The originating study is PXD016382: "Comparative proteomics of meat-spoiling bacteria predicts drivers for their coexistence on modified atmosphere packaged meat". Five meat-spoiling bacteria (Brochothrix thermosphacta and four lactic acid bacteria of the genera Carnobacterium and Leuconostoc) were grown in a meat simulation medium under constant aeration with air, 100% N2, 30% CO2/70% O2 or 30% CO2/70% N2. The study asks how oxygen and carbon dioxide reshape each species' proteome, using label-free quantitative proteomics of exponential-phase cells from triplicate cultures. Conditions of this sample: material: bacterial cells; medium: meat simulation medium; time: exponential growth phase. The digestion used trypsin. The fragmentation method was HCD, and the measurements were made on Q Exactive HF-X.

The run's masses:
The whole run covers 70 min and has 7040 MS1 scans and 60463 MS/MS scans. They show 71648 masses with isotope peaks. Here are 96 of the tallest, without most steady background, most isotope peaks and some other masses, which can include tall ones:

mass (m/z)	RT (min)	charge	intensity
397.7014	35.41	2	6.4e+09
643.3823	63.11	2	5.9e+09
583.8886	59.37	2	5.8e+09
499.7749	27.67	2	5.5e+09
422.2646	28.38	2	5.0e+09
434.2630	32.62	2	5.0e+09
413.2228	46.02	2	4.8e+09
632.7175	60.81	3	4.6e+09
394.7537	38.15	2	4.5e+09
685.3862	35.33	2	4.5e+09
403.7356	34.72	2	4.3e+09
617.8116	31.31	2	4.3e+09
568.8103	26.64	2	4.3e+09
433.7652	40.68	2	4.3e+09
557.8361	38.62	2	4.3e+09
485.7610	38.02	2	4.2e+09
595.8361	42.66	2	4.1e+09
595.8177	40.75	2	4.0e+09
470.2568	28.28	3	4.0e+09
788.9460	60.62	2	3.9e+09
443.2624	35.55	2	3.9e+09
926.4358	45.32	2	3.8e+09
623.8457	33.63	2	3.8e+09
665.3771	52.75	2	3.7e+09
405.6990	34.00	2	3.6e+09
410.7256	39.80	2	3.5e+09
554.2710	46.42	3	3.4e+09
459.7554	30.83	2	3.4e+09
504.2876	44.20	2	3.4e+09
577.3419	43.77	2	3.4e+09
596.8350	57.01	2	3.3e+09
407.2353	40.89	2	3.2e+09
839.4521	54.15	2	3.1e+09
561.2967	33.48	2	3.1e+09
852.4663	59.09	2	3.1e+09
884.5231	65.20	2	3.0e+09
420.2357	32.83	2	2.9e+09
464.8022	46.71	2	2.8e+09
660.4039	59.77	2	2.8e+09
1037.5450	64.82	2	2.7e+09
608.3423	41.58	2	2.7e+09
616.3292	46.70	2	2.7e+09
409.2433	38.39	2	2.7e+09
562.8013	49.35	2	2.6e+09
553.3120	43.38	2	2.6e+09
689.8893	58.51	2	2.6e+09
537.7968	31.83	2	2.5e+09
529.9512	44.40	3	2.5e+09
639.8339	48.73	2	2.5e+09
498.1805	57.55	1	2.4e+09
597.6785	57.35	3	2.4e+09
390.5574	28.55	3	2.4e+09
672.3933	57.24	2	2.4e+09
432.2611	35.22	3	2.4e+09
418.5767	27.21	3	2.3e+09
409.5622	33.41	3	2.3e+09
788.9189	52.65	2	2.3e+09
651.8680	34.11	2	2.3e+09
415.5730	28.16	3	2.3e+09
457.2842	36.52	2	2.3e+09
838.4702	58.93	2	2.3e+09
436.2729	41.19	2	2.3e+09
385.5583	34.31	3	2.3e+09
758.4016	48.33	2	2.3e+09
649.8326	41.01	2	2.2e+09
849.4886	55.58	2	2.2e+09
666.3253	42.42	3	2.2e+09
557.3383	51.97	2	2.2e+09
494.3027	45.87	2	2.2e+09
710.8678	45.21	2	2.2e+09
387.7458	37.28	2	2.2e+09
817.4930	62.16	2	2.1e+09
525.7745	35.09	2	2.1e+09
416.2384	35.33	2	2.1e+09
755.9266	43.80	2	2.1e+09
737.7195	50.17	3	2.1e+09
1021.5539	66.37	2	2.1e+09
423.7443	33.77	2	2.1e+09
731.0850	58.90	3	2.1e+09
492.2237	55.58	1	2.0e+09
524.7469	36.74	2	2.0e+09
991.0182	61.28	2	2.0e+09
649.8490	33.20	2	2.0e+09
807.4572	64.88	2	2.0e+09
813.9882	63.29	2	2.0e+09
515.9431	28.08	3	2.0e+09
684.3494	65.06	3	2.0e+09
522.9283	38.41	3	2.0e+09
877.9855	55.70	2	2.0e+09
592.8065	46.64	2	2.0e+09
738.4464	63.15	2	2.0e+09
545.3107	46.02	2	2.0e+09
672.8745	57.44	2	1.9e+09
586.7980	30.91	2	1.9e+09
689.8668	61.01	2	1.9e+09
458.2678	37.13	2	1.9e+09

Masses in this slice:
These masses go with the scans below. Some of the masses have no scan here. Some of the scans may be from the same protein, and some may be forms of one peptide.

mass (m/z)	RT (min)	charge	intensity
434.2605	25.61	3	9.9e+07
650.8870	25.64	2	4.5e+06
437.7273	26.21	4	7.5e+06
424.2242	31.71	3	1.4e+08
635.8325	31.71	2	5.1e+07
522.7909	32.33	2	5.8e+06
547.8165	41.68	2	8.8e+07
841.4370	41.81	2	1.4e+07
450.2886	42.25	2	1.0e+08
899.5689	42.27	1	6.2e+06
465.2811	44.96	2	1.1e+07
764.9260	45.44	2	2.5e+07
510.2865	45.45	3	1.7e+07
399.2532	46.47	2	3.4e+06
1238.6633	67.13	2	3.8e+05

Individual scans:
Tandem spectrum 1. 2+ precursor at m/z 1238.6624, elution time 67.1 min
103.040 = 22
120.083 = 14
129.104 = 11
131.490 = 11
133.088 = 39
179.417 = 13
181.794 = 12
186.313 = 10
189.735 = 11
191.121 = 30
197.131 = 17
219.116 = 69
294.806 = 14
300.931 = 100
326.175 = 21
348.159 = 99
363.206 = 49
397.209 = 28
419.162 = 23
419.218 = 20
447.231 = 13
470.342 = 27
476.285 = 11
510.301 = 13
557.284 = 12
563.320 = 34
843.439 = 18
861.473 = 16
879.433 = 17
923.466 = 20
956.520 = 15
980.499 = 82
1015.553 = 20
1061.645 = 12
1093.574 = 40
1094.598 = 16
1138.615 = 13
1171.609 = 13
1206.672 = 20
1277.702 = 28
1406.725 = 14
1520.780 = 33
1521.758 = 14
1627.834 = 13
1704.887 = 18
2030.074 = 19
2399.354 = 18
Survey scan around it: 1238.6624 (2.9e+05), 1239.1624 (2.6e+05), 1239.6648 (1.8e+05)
Leading candidate: AFEVPVEAINEALLGC(cam)TVSISTR
Estimated probability: 0.99
Identified fragments: 120.083 = imm(F), 191.121 = a2, 197.131 = int. VP, 219.116 = b2, 326.175 = int. EVP, 348.159 = b3, 363.206 = y3, 397.209 = int. PVEA, 447.231 = b4, 476.285 = y4, 510.301 = int. PVEAI, 563.320 = y5, 843.439 = b8, 923.466 = y8, 956.520 = b9, 980.499 = y9, 1015.553 = y19 2+, 1093.574 = y10, 1206.672 = y11, 1277.702 = y12, 1406.725 = y13, 1520.780 = y14, 1704.887 = y16, 2030.074 = y19

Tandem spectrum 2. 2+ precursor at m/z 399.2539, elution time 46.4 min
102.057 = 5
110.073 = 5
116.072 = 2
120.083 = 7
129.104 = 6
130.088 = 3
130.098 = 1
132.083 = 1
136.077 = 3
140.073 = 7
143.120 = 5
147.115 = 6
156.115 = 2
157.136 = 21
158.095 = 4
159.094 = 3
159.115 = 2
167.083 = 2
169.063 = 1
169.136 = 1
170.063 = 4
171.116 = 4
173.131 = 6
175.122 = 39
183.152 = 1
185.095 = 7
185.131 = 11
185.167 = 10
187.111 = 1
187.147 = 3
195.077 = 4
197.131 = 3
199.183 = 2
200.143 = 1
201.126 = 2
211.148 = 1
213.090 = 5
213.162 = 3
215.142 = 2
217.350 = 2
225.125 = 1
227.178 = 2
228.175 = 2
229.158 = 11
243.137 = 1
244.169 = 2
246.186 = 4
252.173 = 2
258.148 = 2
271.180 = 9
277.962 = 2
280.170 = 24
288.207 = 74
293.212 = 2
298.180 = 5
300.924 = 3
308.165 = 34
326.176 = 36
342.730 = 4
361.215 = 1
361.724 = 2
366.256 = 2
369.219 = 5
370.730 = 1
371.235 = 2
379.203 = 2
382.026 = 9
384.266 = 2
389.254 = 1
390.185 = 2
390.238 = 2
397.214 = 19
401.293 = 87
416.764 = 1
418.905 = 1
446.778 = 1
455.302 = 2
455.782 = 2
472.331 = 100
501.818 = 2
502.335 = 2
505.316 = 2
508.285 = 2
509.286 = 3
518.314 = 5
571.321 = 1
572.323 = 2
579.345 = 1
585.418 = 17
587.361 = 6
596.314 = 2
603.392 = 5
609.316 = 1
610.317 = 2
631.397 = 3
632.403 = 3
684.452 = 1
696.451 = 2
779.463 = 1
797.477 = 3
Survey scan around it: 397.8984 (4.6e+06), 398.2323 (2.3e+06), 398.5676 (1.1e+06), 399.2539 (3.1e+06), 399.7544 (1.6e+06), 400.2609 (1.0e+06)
Leading candidate: ET(-h2o)LALLR
Estimated probability: 0.60
Alternatives: E(-h2o)TLALLR, 0.30
The site of the modification is ambiguous.
Identified fragments under the best match: 102.057 = a1, 157.136 = int. LA-CO, 158.095 = y1-NH3, 169.136 = int. T(-h2o)L-CO, 175.122 = y1, 185.095 = a2, 185.131 = int. LA, 195.077 = b2-H2O, 197.131 = int. T(-h2o)L, 199.183 = int. LL-CO, 213.090 = b2, 227.178 = int. LL, 271.180 = y2-NH3, 288.207 = y2, 293.212 = y5 2+, 298.180 = a3, 308.165 = b3-H2O, 326.176 = b3, 369.219 = a4, 379.203 = b4-H2O, 384.266 = y3-NH3, 397.214 = b4, 401.293 = y3, 455.302 = y4-NH3, 472.331 = y4, 585.418 = y5

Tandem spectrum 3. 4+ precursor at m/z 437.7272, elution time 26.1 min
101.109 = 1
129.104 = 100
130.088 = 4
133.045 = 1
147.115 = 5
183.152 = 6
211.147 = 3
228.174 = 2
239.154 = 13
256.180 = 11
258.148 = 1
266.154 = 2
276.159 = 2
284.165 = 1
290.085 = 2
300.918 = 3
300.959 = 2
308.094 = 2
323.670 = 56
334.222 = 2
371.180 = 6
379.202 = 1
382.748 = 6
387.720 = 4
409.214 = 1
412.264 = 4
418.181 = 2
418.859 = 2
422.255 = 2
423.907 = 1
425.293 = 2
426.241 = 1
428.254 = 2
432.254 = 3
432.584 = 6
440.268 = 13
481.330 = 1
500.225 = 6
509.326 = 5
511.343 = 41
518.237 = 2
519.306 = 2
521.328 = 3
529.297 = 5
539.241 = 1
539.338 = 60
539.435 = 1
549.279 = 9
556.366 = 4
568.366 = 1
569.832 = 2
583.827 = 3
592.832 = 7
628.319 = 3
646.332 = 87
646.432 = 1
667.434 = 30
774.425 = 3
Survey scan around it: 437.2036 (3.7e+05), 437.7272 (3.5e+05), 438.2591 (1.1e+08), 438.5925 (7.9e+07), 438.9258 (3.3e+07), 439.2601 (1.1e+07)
Leading candidate: none found

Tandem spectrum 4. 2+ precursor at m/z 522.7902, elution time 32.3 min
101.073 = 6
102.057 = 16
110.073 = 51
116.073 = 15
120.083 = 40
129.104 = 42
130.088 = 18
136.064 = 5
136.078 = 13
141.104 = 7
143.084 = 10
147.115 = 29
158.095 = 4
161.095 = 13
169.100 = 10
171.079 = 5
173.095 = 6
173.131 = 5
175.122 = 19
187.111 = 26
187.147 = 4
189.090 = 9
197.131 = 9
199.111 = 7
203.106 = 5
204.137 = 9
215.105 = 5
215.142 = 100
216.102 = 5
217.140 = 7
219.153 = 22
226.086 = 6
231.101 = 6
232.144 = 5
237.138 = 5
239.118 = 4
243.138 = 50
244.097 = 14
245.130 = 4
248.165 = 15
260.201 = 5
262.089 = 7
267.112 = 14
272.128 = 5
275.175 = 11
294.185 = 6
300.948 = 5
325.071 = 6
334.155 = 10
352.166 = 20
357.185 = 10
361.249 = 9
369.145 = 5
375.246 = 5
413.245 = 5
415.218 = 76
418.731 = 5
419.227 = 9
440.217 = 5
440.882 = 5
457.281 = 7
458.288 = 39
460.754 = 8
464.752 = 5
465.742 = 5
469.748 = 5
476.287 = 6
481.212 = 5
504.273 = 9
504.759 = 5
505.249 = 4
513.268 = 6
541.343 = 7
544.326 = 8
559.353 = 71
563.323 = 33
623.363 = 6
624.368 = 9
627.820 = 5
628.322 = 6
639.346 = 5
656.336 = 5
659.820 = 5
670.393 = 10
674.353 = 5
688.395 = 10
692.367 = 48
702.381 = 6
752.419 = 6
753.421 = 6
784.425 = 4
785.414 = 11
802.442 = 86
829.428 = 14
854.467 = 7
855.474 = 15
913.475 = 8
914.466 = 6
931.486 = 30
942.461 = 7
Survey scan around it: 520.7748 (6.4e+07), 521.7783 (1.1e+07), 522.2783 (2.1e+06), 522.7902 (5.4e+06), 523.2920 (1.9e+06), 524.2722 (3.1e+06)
Leading candidate: LENEPTLTK
Estimated probability: 0.99
Identified fragments: 102.057 = imm(E), 129.104 = y1-H2O, 130.088 = y1-NH3, 147.115 = y1, 215.142 = a2, 243.138 = b2, 248.165 = y2, 357.185 = b3, 361.249 = y3, 413.245 = int. PTLT, 541.343 = y5-H2O, 559.353 = y5, 670.393 = y6-H2O, 688.395 = y6, 784.425 = y7-H2O, 785.414 = y7-NH3, 802.442 = y7, 913.475 = y8-H2O, 914.466 = y8-NH3, 931.486 = y8

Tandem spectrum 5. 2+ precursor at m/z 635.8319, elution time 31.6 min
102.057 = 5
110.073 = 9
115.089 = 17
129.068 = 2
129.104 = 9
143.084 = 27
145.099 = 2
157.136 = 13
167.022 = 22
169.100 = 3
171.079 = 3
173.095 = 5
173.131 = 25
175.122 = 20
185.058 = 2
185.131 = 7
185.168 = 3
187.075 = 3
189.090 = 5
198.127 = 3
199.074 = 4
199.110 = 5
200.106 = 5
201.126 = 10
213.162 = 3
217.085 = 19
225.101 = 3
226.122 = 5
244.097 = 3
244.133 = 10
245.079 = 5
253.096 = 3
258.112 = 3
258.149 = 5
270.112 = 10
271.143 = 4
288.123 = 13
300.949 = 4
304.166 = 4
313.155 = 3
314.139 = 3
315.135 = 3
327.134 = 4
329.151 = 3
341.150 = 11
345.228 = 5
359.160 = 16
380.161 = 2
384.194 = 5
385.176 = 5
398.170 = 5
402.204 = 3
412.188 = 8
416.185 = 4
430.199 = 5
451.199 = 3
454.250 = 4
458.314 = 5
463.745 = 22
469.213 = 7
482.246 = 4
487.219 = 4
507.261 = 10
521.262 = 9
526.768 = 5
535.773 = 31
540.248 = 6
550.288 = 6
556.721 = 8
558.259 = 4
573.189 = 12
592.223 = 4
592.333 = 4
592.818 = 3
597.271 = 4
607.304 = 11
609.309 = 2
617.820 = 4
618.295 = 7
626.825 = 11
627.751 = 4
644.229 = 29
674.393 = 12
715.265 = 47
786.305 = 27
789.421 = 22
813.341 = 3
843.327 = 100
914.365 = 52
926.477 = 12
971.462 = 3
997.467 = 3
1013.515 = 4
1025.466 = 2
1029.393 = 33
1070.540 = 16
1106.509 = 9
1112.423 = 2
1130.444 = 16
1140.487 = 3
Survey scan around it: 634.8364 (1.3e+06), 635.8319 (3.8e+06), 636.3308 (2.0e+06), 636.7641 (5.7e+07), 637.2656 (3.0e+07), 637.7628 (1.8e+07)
Leading candidate: SLGSHDSEIAVR
Estimated probability: 0.99
Identified fragments: 102.057 = imm(E), 110.073 = imm(H), 173.131 = a2, 175.122 = y1, 201.126 = b2, 258.149 = b3, 345.228 = y3, 398.170 = b8-H2O 2+, 454.250 = a5, 458.314 = y4, 463.745 = y8 2+, 482.246 = b5, 507.261 = y9 2+, 526.768 = y10-H2O 2+, 535.773 = y10 2+, 597.271 = b6, 626.825 = prec-H2O 2+, 674.393 = y6, 789.421 = y7, 926.477 = y8, 997.467 = b10, 1013.515 = y9, 1070.540 = y10

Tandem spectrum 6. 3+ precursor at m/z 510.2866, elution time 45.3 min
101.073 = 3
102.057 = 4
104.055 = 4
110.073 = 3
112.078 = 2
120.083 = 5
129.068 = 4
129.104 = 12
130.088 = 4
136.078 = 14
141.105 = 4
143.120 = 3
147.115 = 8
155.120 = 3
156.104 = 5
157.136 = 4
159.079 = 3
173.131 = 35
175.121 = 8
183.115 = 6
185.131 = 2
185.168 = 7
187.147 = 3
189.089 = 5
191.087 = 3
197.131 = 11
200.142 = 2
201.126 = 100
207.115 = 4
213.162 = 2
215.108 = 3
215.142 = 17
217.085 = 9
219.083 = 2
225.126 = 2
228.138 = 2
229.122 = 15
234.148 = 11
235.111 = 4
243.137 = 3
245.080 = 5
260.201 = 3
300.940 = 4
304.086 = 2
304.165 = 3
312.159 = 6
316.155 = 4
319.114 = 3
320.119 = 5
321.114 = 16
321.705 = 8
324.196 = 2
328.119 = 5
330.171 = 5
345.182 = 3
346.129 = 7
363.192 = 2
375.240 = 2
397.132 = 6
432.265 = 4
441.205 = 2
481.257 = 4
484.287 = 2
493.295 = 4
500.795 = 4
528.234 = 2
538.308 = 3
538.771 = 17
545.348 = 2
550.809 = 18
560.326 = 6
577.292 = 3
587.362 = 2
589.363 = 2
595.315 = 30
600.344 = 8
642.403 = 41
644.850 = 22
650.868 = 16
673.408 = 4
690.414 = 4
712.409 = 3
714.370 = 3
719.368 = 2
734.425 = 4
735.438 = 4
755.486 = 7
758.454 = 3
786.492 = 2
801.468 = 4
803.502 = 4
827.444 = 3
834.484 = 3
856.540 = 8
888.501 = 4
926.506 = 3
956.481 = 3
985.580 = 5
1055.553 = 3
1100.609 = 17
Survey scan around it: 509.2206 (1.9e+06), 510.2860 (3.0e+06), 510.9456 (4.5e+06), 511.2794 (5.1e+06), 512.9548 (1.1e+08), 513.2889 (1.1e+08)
Leading candidate: DITVDETLPIKER
Estimated probability: 0.99
Identified fragments: 102.057 = imm(E), 175.121 = y1, 201.126 = a2, 229.122 = b2, 304.165 = y2, 312.159 = b3-H2O, 316.155 = int. TVD, 321.705 = y5 2+, 328.119 = int. DET-H2O, 330.171 = b3, 346.129 = int. DET, 432.265 = y3, 484.287 = y8-H2O 2+, 493.295 = y8 2+, 545.348 = y4, 550.809 = y9 2+, 600.344 = y10 2+, 642.403 = y5, 650.868 = y11 2+, 755.486 = y6, 856.540 = y7, 985.580 = y8, 1100.609 = y9

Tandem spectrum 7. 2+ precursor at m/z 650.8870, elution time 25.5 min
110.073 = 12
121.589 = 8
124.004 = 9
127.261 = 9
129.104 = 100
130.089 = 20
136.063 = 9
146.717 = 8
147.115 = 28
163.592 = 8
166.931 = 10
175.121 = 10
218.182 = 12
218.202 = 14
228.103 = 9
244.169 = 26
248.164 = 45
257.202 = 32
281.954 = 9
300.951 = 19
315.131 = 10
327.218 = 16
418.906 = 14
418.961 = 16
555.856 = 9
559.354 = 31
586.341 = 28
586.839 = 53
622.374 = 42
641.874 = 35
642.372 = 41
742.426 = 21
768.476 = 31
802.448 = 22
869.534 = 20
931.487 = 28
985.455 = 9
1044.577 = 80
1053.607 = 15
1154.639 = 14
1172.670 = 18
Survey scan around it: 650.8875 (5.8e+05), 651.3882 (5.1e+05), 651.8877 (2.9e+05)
Against scan 4, the neutral mass is about 256.19 Da heavier. Recurring here: that scan's y1, y2, y5, y7 and y8.
Leading candidate: KKLENEPTLTK
Estimated probability: 0.99
Identified fragments: 129.104 = y1-H2O, 130.089 = y1-NH3, 147.115 = y1, 248.164 = y2, 257.202 = b2, 559.354 = y5, 586.839 = y10 2+, 642.372 = prec-NH3 2+, 742.426 = b6, 802.448 = y7, 931.487 = y8, 1044.577 = y9, 1053.607 = b9, 1172.670 = y10

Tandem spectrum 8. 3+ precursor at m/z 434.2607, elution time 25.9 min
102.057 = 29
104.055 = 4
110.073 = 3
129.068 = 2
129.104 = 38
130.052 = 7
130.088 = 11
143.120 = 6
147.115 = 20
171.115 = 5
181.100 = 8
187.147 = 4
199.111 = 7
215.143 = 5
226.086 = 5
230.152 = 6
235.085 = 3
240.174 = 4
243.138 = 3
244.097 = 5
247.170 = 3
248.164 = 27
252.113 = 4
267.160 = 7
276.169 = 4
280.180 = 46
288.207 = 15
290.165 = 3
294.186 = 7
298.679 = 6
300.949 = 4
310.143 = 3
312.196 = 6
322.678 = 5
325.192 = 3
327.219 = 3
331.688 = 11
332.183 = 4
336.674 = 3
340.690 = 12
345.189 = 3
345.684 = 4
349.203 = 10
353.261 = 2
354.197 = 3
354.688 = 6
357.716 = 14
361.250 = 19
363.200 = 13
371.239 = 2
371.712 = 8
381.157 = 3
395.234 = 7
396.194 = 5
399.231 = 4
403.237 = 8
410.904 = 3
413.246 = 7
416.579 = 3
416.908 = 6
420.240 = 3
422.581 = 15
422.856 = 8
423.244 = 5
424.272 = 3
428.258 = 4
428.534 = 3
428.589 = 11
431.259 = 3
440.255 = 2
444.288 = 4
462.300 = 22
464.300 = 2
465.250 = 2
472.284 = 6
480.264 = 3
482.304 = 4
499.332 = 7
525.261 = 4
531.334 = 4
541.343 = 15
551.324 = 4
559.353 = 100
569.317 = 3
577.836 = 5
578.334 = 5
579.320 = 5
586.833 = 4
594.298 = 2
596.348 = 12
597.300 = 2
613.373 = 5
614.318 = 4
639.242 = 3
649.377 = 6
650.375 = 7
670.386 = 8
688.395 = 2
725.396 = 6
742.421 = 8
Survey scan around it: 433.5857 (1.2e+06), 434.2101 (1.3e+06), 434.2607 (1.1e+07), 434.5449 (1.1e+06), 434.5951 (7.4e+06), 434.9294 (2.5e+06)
The same neutral mass as scan 7, in a different charge state and at about the same time. Recurring here: that scan's b6, y1, y2, y5 and y10 2+.
Leading candidate: KKLENEPTLTK
Estimated probability: 0.99
Identified fragments: 102.057 = imm(E), 129.104 = b2 2+, 130.088 = y1-NH3, 147.115 = y1, 171.115 = int. PT-CO, 181.100 = int. PT-H2O, 187.147 = int. TL-CO, 199.111 = int. PT, 215.143 = int. TL, 226.086 = int. EN-H2O, 230.152 = y2-H2O, 240.174 = b2-NH3, 243.138 = int. LE, 244.097 = int. EN, 248.164 = y2, 280.180 = y5 2+, 294.186 = int. PTL-H2O, 298.679 = b5-NH3 2+, 312.196 = int. PTL, 353.261 = b3-NH3, 361.250 = y3, 363.200 = b6-NH3 2+, 371.712 = b6 2+, 413.246 = int. PTLT, 420.240 = b7 2+, 428.258 = prec-H2O 3+, 428.589 = prec-NH3 3+, 444.288 = y4-H2O, 462.300 = y4, 482.304 = b4-NH3, 499.332 = b4, 541.343 = y5-H2O, 559.353 = y5, 569.317 = b10-NH3 2+, 577.836 = b10 2+, 578.334 = b10 2+ iso1, 586.833 = y10 2+, 596.348 = b5-NH3, 613.373 = b5, 670.386 = y6-H2O, 688.395 = y6, 725.396 = b6-NH3, 742.421 = b6

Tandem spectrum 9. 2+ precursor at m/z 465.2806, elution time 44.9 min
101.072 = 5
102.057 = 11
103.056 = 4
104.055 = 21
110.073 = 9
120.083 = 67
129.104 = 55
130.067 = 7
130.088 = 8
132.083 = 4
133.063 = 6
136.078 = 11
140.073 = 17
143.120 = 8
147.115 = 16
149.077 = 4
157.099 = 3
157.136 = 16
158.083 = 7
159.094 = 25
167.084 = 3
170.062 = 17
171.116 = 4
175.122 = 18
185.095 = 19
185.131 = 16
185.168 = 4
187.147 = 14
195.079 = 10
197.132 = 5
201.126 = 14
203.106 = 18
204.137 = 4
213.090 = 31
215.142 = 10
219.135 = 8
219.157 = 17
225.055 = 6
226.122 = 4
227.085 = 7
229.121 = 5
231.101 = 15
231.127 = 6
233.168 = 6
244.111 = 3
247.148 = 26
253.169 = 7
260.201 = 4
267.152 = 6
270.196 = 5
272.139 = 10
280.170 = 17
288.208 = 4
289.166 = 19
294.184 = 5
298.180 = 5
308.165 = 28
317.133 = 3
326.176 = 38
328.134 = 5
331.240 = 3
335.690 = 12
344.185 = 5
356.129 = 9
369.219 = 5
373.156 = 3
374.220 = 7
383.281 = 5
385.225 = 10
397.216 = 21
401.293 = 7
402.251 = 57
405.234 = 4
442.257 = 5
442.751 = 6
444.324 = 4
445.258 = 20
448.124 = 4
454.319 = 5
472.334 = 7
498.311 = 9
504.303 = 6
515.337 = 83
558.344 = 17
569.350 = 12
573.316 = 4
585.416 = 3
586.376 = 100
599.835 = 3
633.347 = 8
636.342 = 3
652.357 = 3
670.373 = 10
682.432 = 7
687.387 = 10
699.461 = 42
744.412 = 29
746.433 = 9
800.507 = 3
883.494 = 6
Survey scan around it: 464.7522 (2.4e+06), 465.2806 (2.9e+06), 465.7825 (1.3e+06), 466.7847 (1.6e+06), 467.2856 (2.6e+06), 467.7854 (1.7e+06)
Leading candidate: ETLALLRN
Estimated probability: 0.99
Identified fragments: 102.057 = a1, 133.063 = y1, 203.106 = a2, 213.090 = b2-H2O, 231.101 = b2, 272.139 = y2-NH3, 289.166 = y2, 326.176 = b3-H2O, 344.185 = b3, 383.281 = int. LLR, 385.225 = y3-NH3, 397.216 = b4-H2O, 402.251 = y3, 454.319 = int. ALLR, 498.311 = y4-NH3, 515.337 = y4, 569.350 = y5-NH3, 586.376 = y5, 682.432 = y6-NH3, 699.461 = y6, 800.507 = y7

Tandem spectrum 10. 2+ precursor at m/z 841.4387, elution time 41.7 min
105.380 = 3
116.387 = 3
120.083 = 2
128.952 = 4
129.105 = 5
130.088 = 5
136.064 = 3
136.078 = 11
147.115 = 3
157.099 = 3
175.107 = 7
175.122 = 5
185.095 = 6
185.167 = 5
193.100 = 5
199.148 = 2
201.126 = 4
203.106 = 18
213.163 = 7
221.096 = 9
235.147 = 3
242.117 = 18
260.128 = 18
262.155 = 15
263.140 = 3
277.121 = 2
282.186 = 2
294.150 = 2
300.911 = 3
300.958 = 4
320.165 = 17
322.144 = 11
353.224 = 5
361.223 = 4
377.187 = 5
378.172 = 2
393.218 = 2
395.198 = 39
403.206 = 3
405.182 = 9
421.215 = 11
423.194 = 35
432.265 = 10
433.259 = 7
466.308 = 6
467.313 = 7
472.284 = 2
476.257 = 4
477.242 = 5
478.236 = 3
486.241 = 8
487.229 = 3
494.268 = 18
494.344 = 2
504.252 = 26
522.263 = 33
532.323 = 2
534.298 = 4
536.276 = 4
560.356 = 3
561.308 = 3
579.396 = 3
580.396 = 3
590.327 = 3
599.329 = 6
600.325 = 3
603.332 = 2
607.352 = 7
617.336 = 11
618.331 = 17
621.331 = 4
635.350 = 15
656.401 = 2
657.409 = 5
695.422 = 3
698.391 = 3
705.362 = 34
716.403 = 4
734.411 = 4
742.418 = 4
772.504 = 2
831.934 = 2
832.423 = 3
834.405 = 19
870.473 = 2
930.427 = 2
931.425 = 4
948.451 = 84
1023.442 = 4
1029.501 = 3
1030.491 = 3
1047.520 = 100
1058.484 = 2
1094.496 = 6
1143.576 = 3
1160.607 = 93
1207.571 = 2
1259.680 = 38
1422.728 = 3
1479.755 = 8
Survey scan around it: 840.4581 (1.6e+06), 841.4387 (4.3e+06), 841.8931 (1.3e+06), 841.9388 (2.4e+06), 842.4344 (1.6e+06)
Leading candidate: TTGYVIVNESGEAVSR
Estimated probability: 0.99
Identified fragments: 136.078 = imm(Y), 175.107 = a2, 175.122 = y1, 185.095 = b2-H2O, 185.167 = int. VI-CO, 193.100 = int. GY-CO, 203.106 = b2, 213.163 = int. VI, 221.096 = int. GY, 235.147 = int. YV-CO, 242.117 = b3-H2O, 260.128 = b3, 262.155 = y2, 263.140 = int. YV, 320.165 = int. GYV, 322.144 = int. TGY, 361.223 = y3, 395.198 = a4, 405.182 = b4-H2O, 421.215 = int. TGYV, 423.194 = b4, 432.265 = y4, 494.268 = a5, 504.252 = b5-H2O, 522.263 = b5, 561.308 = y5, 600.325 = y6-H2O, 607.352 = a6, 617.336 = b6-H2O, 618.331 = y6, 621.331 = y12-H2O 2+, 635.350 = b6, 705.362 = y7, 716.403 = b7-H2O, 734.411 = b7, 832.423 = prec-H2O 2+, 834.405 = y8, 931.425 = y9-NH3, 948.451 = y9, 1029.501 = y10-H2O, 1030.491 = y10-NH3, 1047.520 = y10, 1143.576 = y11-NH3, 1160.607 = y11, 1259.680 = y12, 1422.728 = y13, 1479.755 = y14

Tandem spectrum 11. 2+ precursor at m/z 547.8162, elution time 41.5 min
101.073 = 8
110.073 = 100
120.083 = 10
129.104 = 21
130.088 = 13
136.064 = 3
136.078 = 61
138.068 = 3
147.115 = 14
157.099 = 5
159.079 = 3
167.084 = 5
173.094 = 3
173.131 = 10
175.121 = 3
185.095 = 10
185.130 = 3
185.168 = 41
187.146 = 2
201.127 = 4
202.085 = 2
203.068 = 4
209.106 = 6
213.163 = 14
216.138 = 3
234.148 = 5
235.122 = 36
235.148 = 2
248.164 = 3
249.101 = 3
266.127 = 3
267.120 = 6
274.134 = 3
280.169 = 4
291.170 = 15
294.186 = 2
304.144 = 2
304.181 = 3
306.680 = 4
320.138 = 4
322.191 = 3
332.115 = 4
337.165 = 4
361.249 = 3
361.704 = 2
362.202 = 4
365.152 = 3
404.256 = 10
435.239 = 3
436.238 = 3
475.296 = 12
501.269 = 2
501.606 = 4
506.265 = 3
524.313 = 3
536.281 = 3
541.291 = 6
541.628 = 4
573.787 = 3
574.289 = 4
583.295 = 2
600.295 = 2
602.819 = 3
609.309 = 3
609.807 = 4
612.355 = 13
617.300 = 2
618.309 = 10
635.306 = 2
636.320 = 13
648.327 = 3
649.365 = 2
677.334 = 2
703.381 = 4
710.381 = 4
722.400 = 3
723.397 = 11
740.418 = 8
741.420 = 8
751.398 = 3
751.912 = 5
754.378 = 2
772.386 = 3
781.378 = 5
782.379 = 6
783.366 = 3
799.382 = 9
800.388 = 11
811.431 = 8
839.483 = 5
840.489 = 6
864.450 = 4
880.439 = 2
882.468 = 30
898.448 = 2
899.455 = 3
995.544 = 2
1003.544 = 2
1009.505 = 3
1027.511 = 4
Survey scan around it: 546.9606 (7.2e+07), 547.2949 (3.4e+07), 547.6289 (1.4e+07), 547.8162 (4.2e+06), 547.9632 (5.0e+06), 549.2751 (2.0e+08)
Leading candidate: VIATADYLTK
Estimated probability: 0.99
Identified fragments: 129.104 = y1-H2O, 130.088 = y1-NH3, 136.078 = imm(Y), 147.115 = y1, 185.168 = a2, 213.163 = b2, 248.164 = y2, 361.249 = y3, 524.313 = y4, 710.381 = y6, 811.431 = y7, 864.450 = y8-H2O, 882.468 = y8, 995.544 = y9
Looks chimeric with: HPSISNYVQHAIGSK (3+), giving 234.148 = y2, 235.122 = b2, 291.170 = y3, 404.256 = y4, 435.239 = b4, 475.296 = y5, 612.355 = y6, 636.320 = b6, 740.418 = y7, 799.382 = b7, 839.483 = y8, 898.448 = b8

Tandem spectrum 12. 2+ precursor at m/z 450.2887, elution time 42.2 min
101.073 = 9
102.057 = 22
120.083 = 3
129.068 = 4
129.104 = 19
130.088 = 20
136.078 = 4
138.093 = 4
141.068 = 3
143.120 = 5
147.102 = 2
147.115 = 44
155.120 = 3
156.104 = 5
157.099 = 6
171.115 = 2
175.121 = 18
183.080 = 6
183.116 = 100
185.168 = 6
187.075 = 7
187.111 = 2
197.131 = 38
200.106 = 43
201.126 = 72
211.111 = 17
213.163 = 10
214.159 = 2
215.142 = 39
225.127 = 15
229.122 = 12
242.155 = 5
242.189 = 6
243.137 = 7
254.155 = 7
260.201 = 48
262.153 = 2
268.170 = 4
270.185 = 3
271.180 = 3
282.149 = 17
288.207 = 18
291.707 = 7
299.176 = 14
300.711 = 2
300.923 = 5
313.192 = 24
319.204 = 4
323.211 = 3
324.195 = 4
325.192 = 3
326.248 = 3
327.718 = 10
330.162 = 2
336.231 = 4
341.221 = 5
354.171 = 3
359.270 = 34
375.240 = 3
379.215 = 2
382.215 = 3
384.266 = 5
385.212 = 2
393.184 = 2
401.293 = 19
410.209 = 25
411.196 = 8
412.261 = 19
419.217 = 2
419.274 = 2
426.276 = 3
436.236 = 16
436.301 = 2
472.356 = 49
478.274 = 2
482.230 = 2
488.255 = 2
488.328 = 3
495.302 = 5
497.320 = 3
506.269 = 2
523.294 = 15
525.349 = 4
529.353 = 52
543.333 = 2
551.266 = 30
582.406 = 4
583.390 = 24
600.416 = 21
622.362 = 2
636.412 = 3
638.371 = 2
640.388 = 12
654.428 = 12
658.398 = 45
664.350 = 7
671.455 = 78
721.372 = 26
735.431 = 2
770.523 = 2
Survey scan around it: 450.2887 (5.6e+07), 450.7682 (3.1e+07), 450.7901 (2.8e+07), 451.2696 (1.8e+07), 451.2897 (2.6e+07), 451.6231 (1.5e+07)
Leading candidate: EVAQIVLK
Estimated probability: 0.99
Identified fragments: 101.073 = imm(Q), 102.057 = a1, 129.104 = y1-H2O, 130.088 = y1-NH3, 143.120 = int. VA-CO, 147.115 = y1, 171.115 = int. VA, 185.168 = int. IV-CO, 200.106 = int. AQ, 201.126 = a2, 211.111 = b2-H2O, 213.163 = int. IV, 214.159 = int. QI-CO, 229.122 = b2, 242.155 = int. QI, 242.189 = y2-H2O, 260.201 = y2, 282.149 = b3-H2O, 299.176 = int. VAQ, 300.711 = y5 2+, 313.192 = int. AQI, 326.248 = int. IVL, 327.718 = y6-NH3 2+, 336.231 = y6 2+, 341.221 = int. QIV, 359.270 = y3, 410.209 = b4-H2O, 411.196 = b4-NH3, 412.261 = int. VAQI, 472.356 = y4, 523.294 = b5-H2O, 583.390 = y5-NH3, 600.416 = y5, 622.362 = b6-H2O, 654.428 = y6-NH3, 671.455 = y6, 770.523 = y7

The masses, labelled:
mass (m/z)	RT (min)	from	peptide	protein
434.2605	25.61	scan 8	KKLENEPTLTK	Uncharacterized protein (A0A1D2LUR8)
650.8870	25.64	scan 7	KKLENEPTLTK	Uncharacterized protein (A0A1D2LUR8)
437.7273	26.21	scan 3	unlabelled	-
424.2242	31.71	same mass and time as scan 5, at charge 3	SLGSHDSEIAVR	Uncharacterized protein (A0A1D2LUR8)
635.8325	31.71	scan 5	SLGSHDSEIAVR	Uncharacterized protein (A0A1D2LUR8)
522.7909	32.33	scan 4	LENEPTLTK	Uncharacterized protein (A0A1D2LUR8)
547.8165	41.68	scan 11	VIATADYLTK	Uncharacterized protein (A0A1D2LUR8)
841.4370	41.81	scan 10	TTGYVIVNESGEAVSR	Uncharacterized protein (A0A1D2LUR8)
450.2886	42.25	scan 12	EVAQIVLK	Uncharacterized protein (A0A1D2LUR8)
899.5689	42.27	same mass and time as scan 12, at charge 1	EVAQIVLK	Uncharacterized protein (A0A1D2LUR8)
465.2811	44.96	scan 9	ETLALLRN	Uncharacterized protein (A0A1D2LUR8)
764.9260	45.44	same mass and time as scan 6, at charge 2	DITVDETLPIKER	Uncharacterized protein (A0A1D2LUR8)
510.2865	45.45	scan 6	DITVDETLPIKER	Uncharacterized protein (A0A1D2LUR8)
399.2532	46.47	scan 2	ET(-h2o)LALLR (site uncertain)	Uncharacterized protein (A0A1D2LUR8)
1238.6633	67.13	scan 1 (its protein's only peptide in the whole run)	AFEVPVEAINEALLGC(cam)TVSISTR	Uncharacterized protein (A0A2X0QK91) (rests on one peptide)

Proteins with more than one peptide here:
- Scans 2, 4, 5, 6, 7, 8, 9, 10, 11 and 12: 9 peptides of Uncharacterized protein (CNY62_12390, A0A1D2LUR8). These scans cover residues 41-64, 82-93, 225-247 and 257-275 of its 275 residues.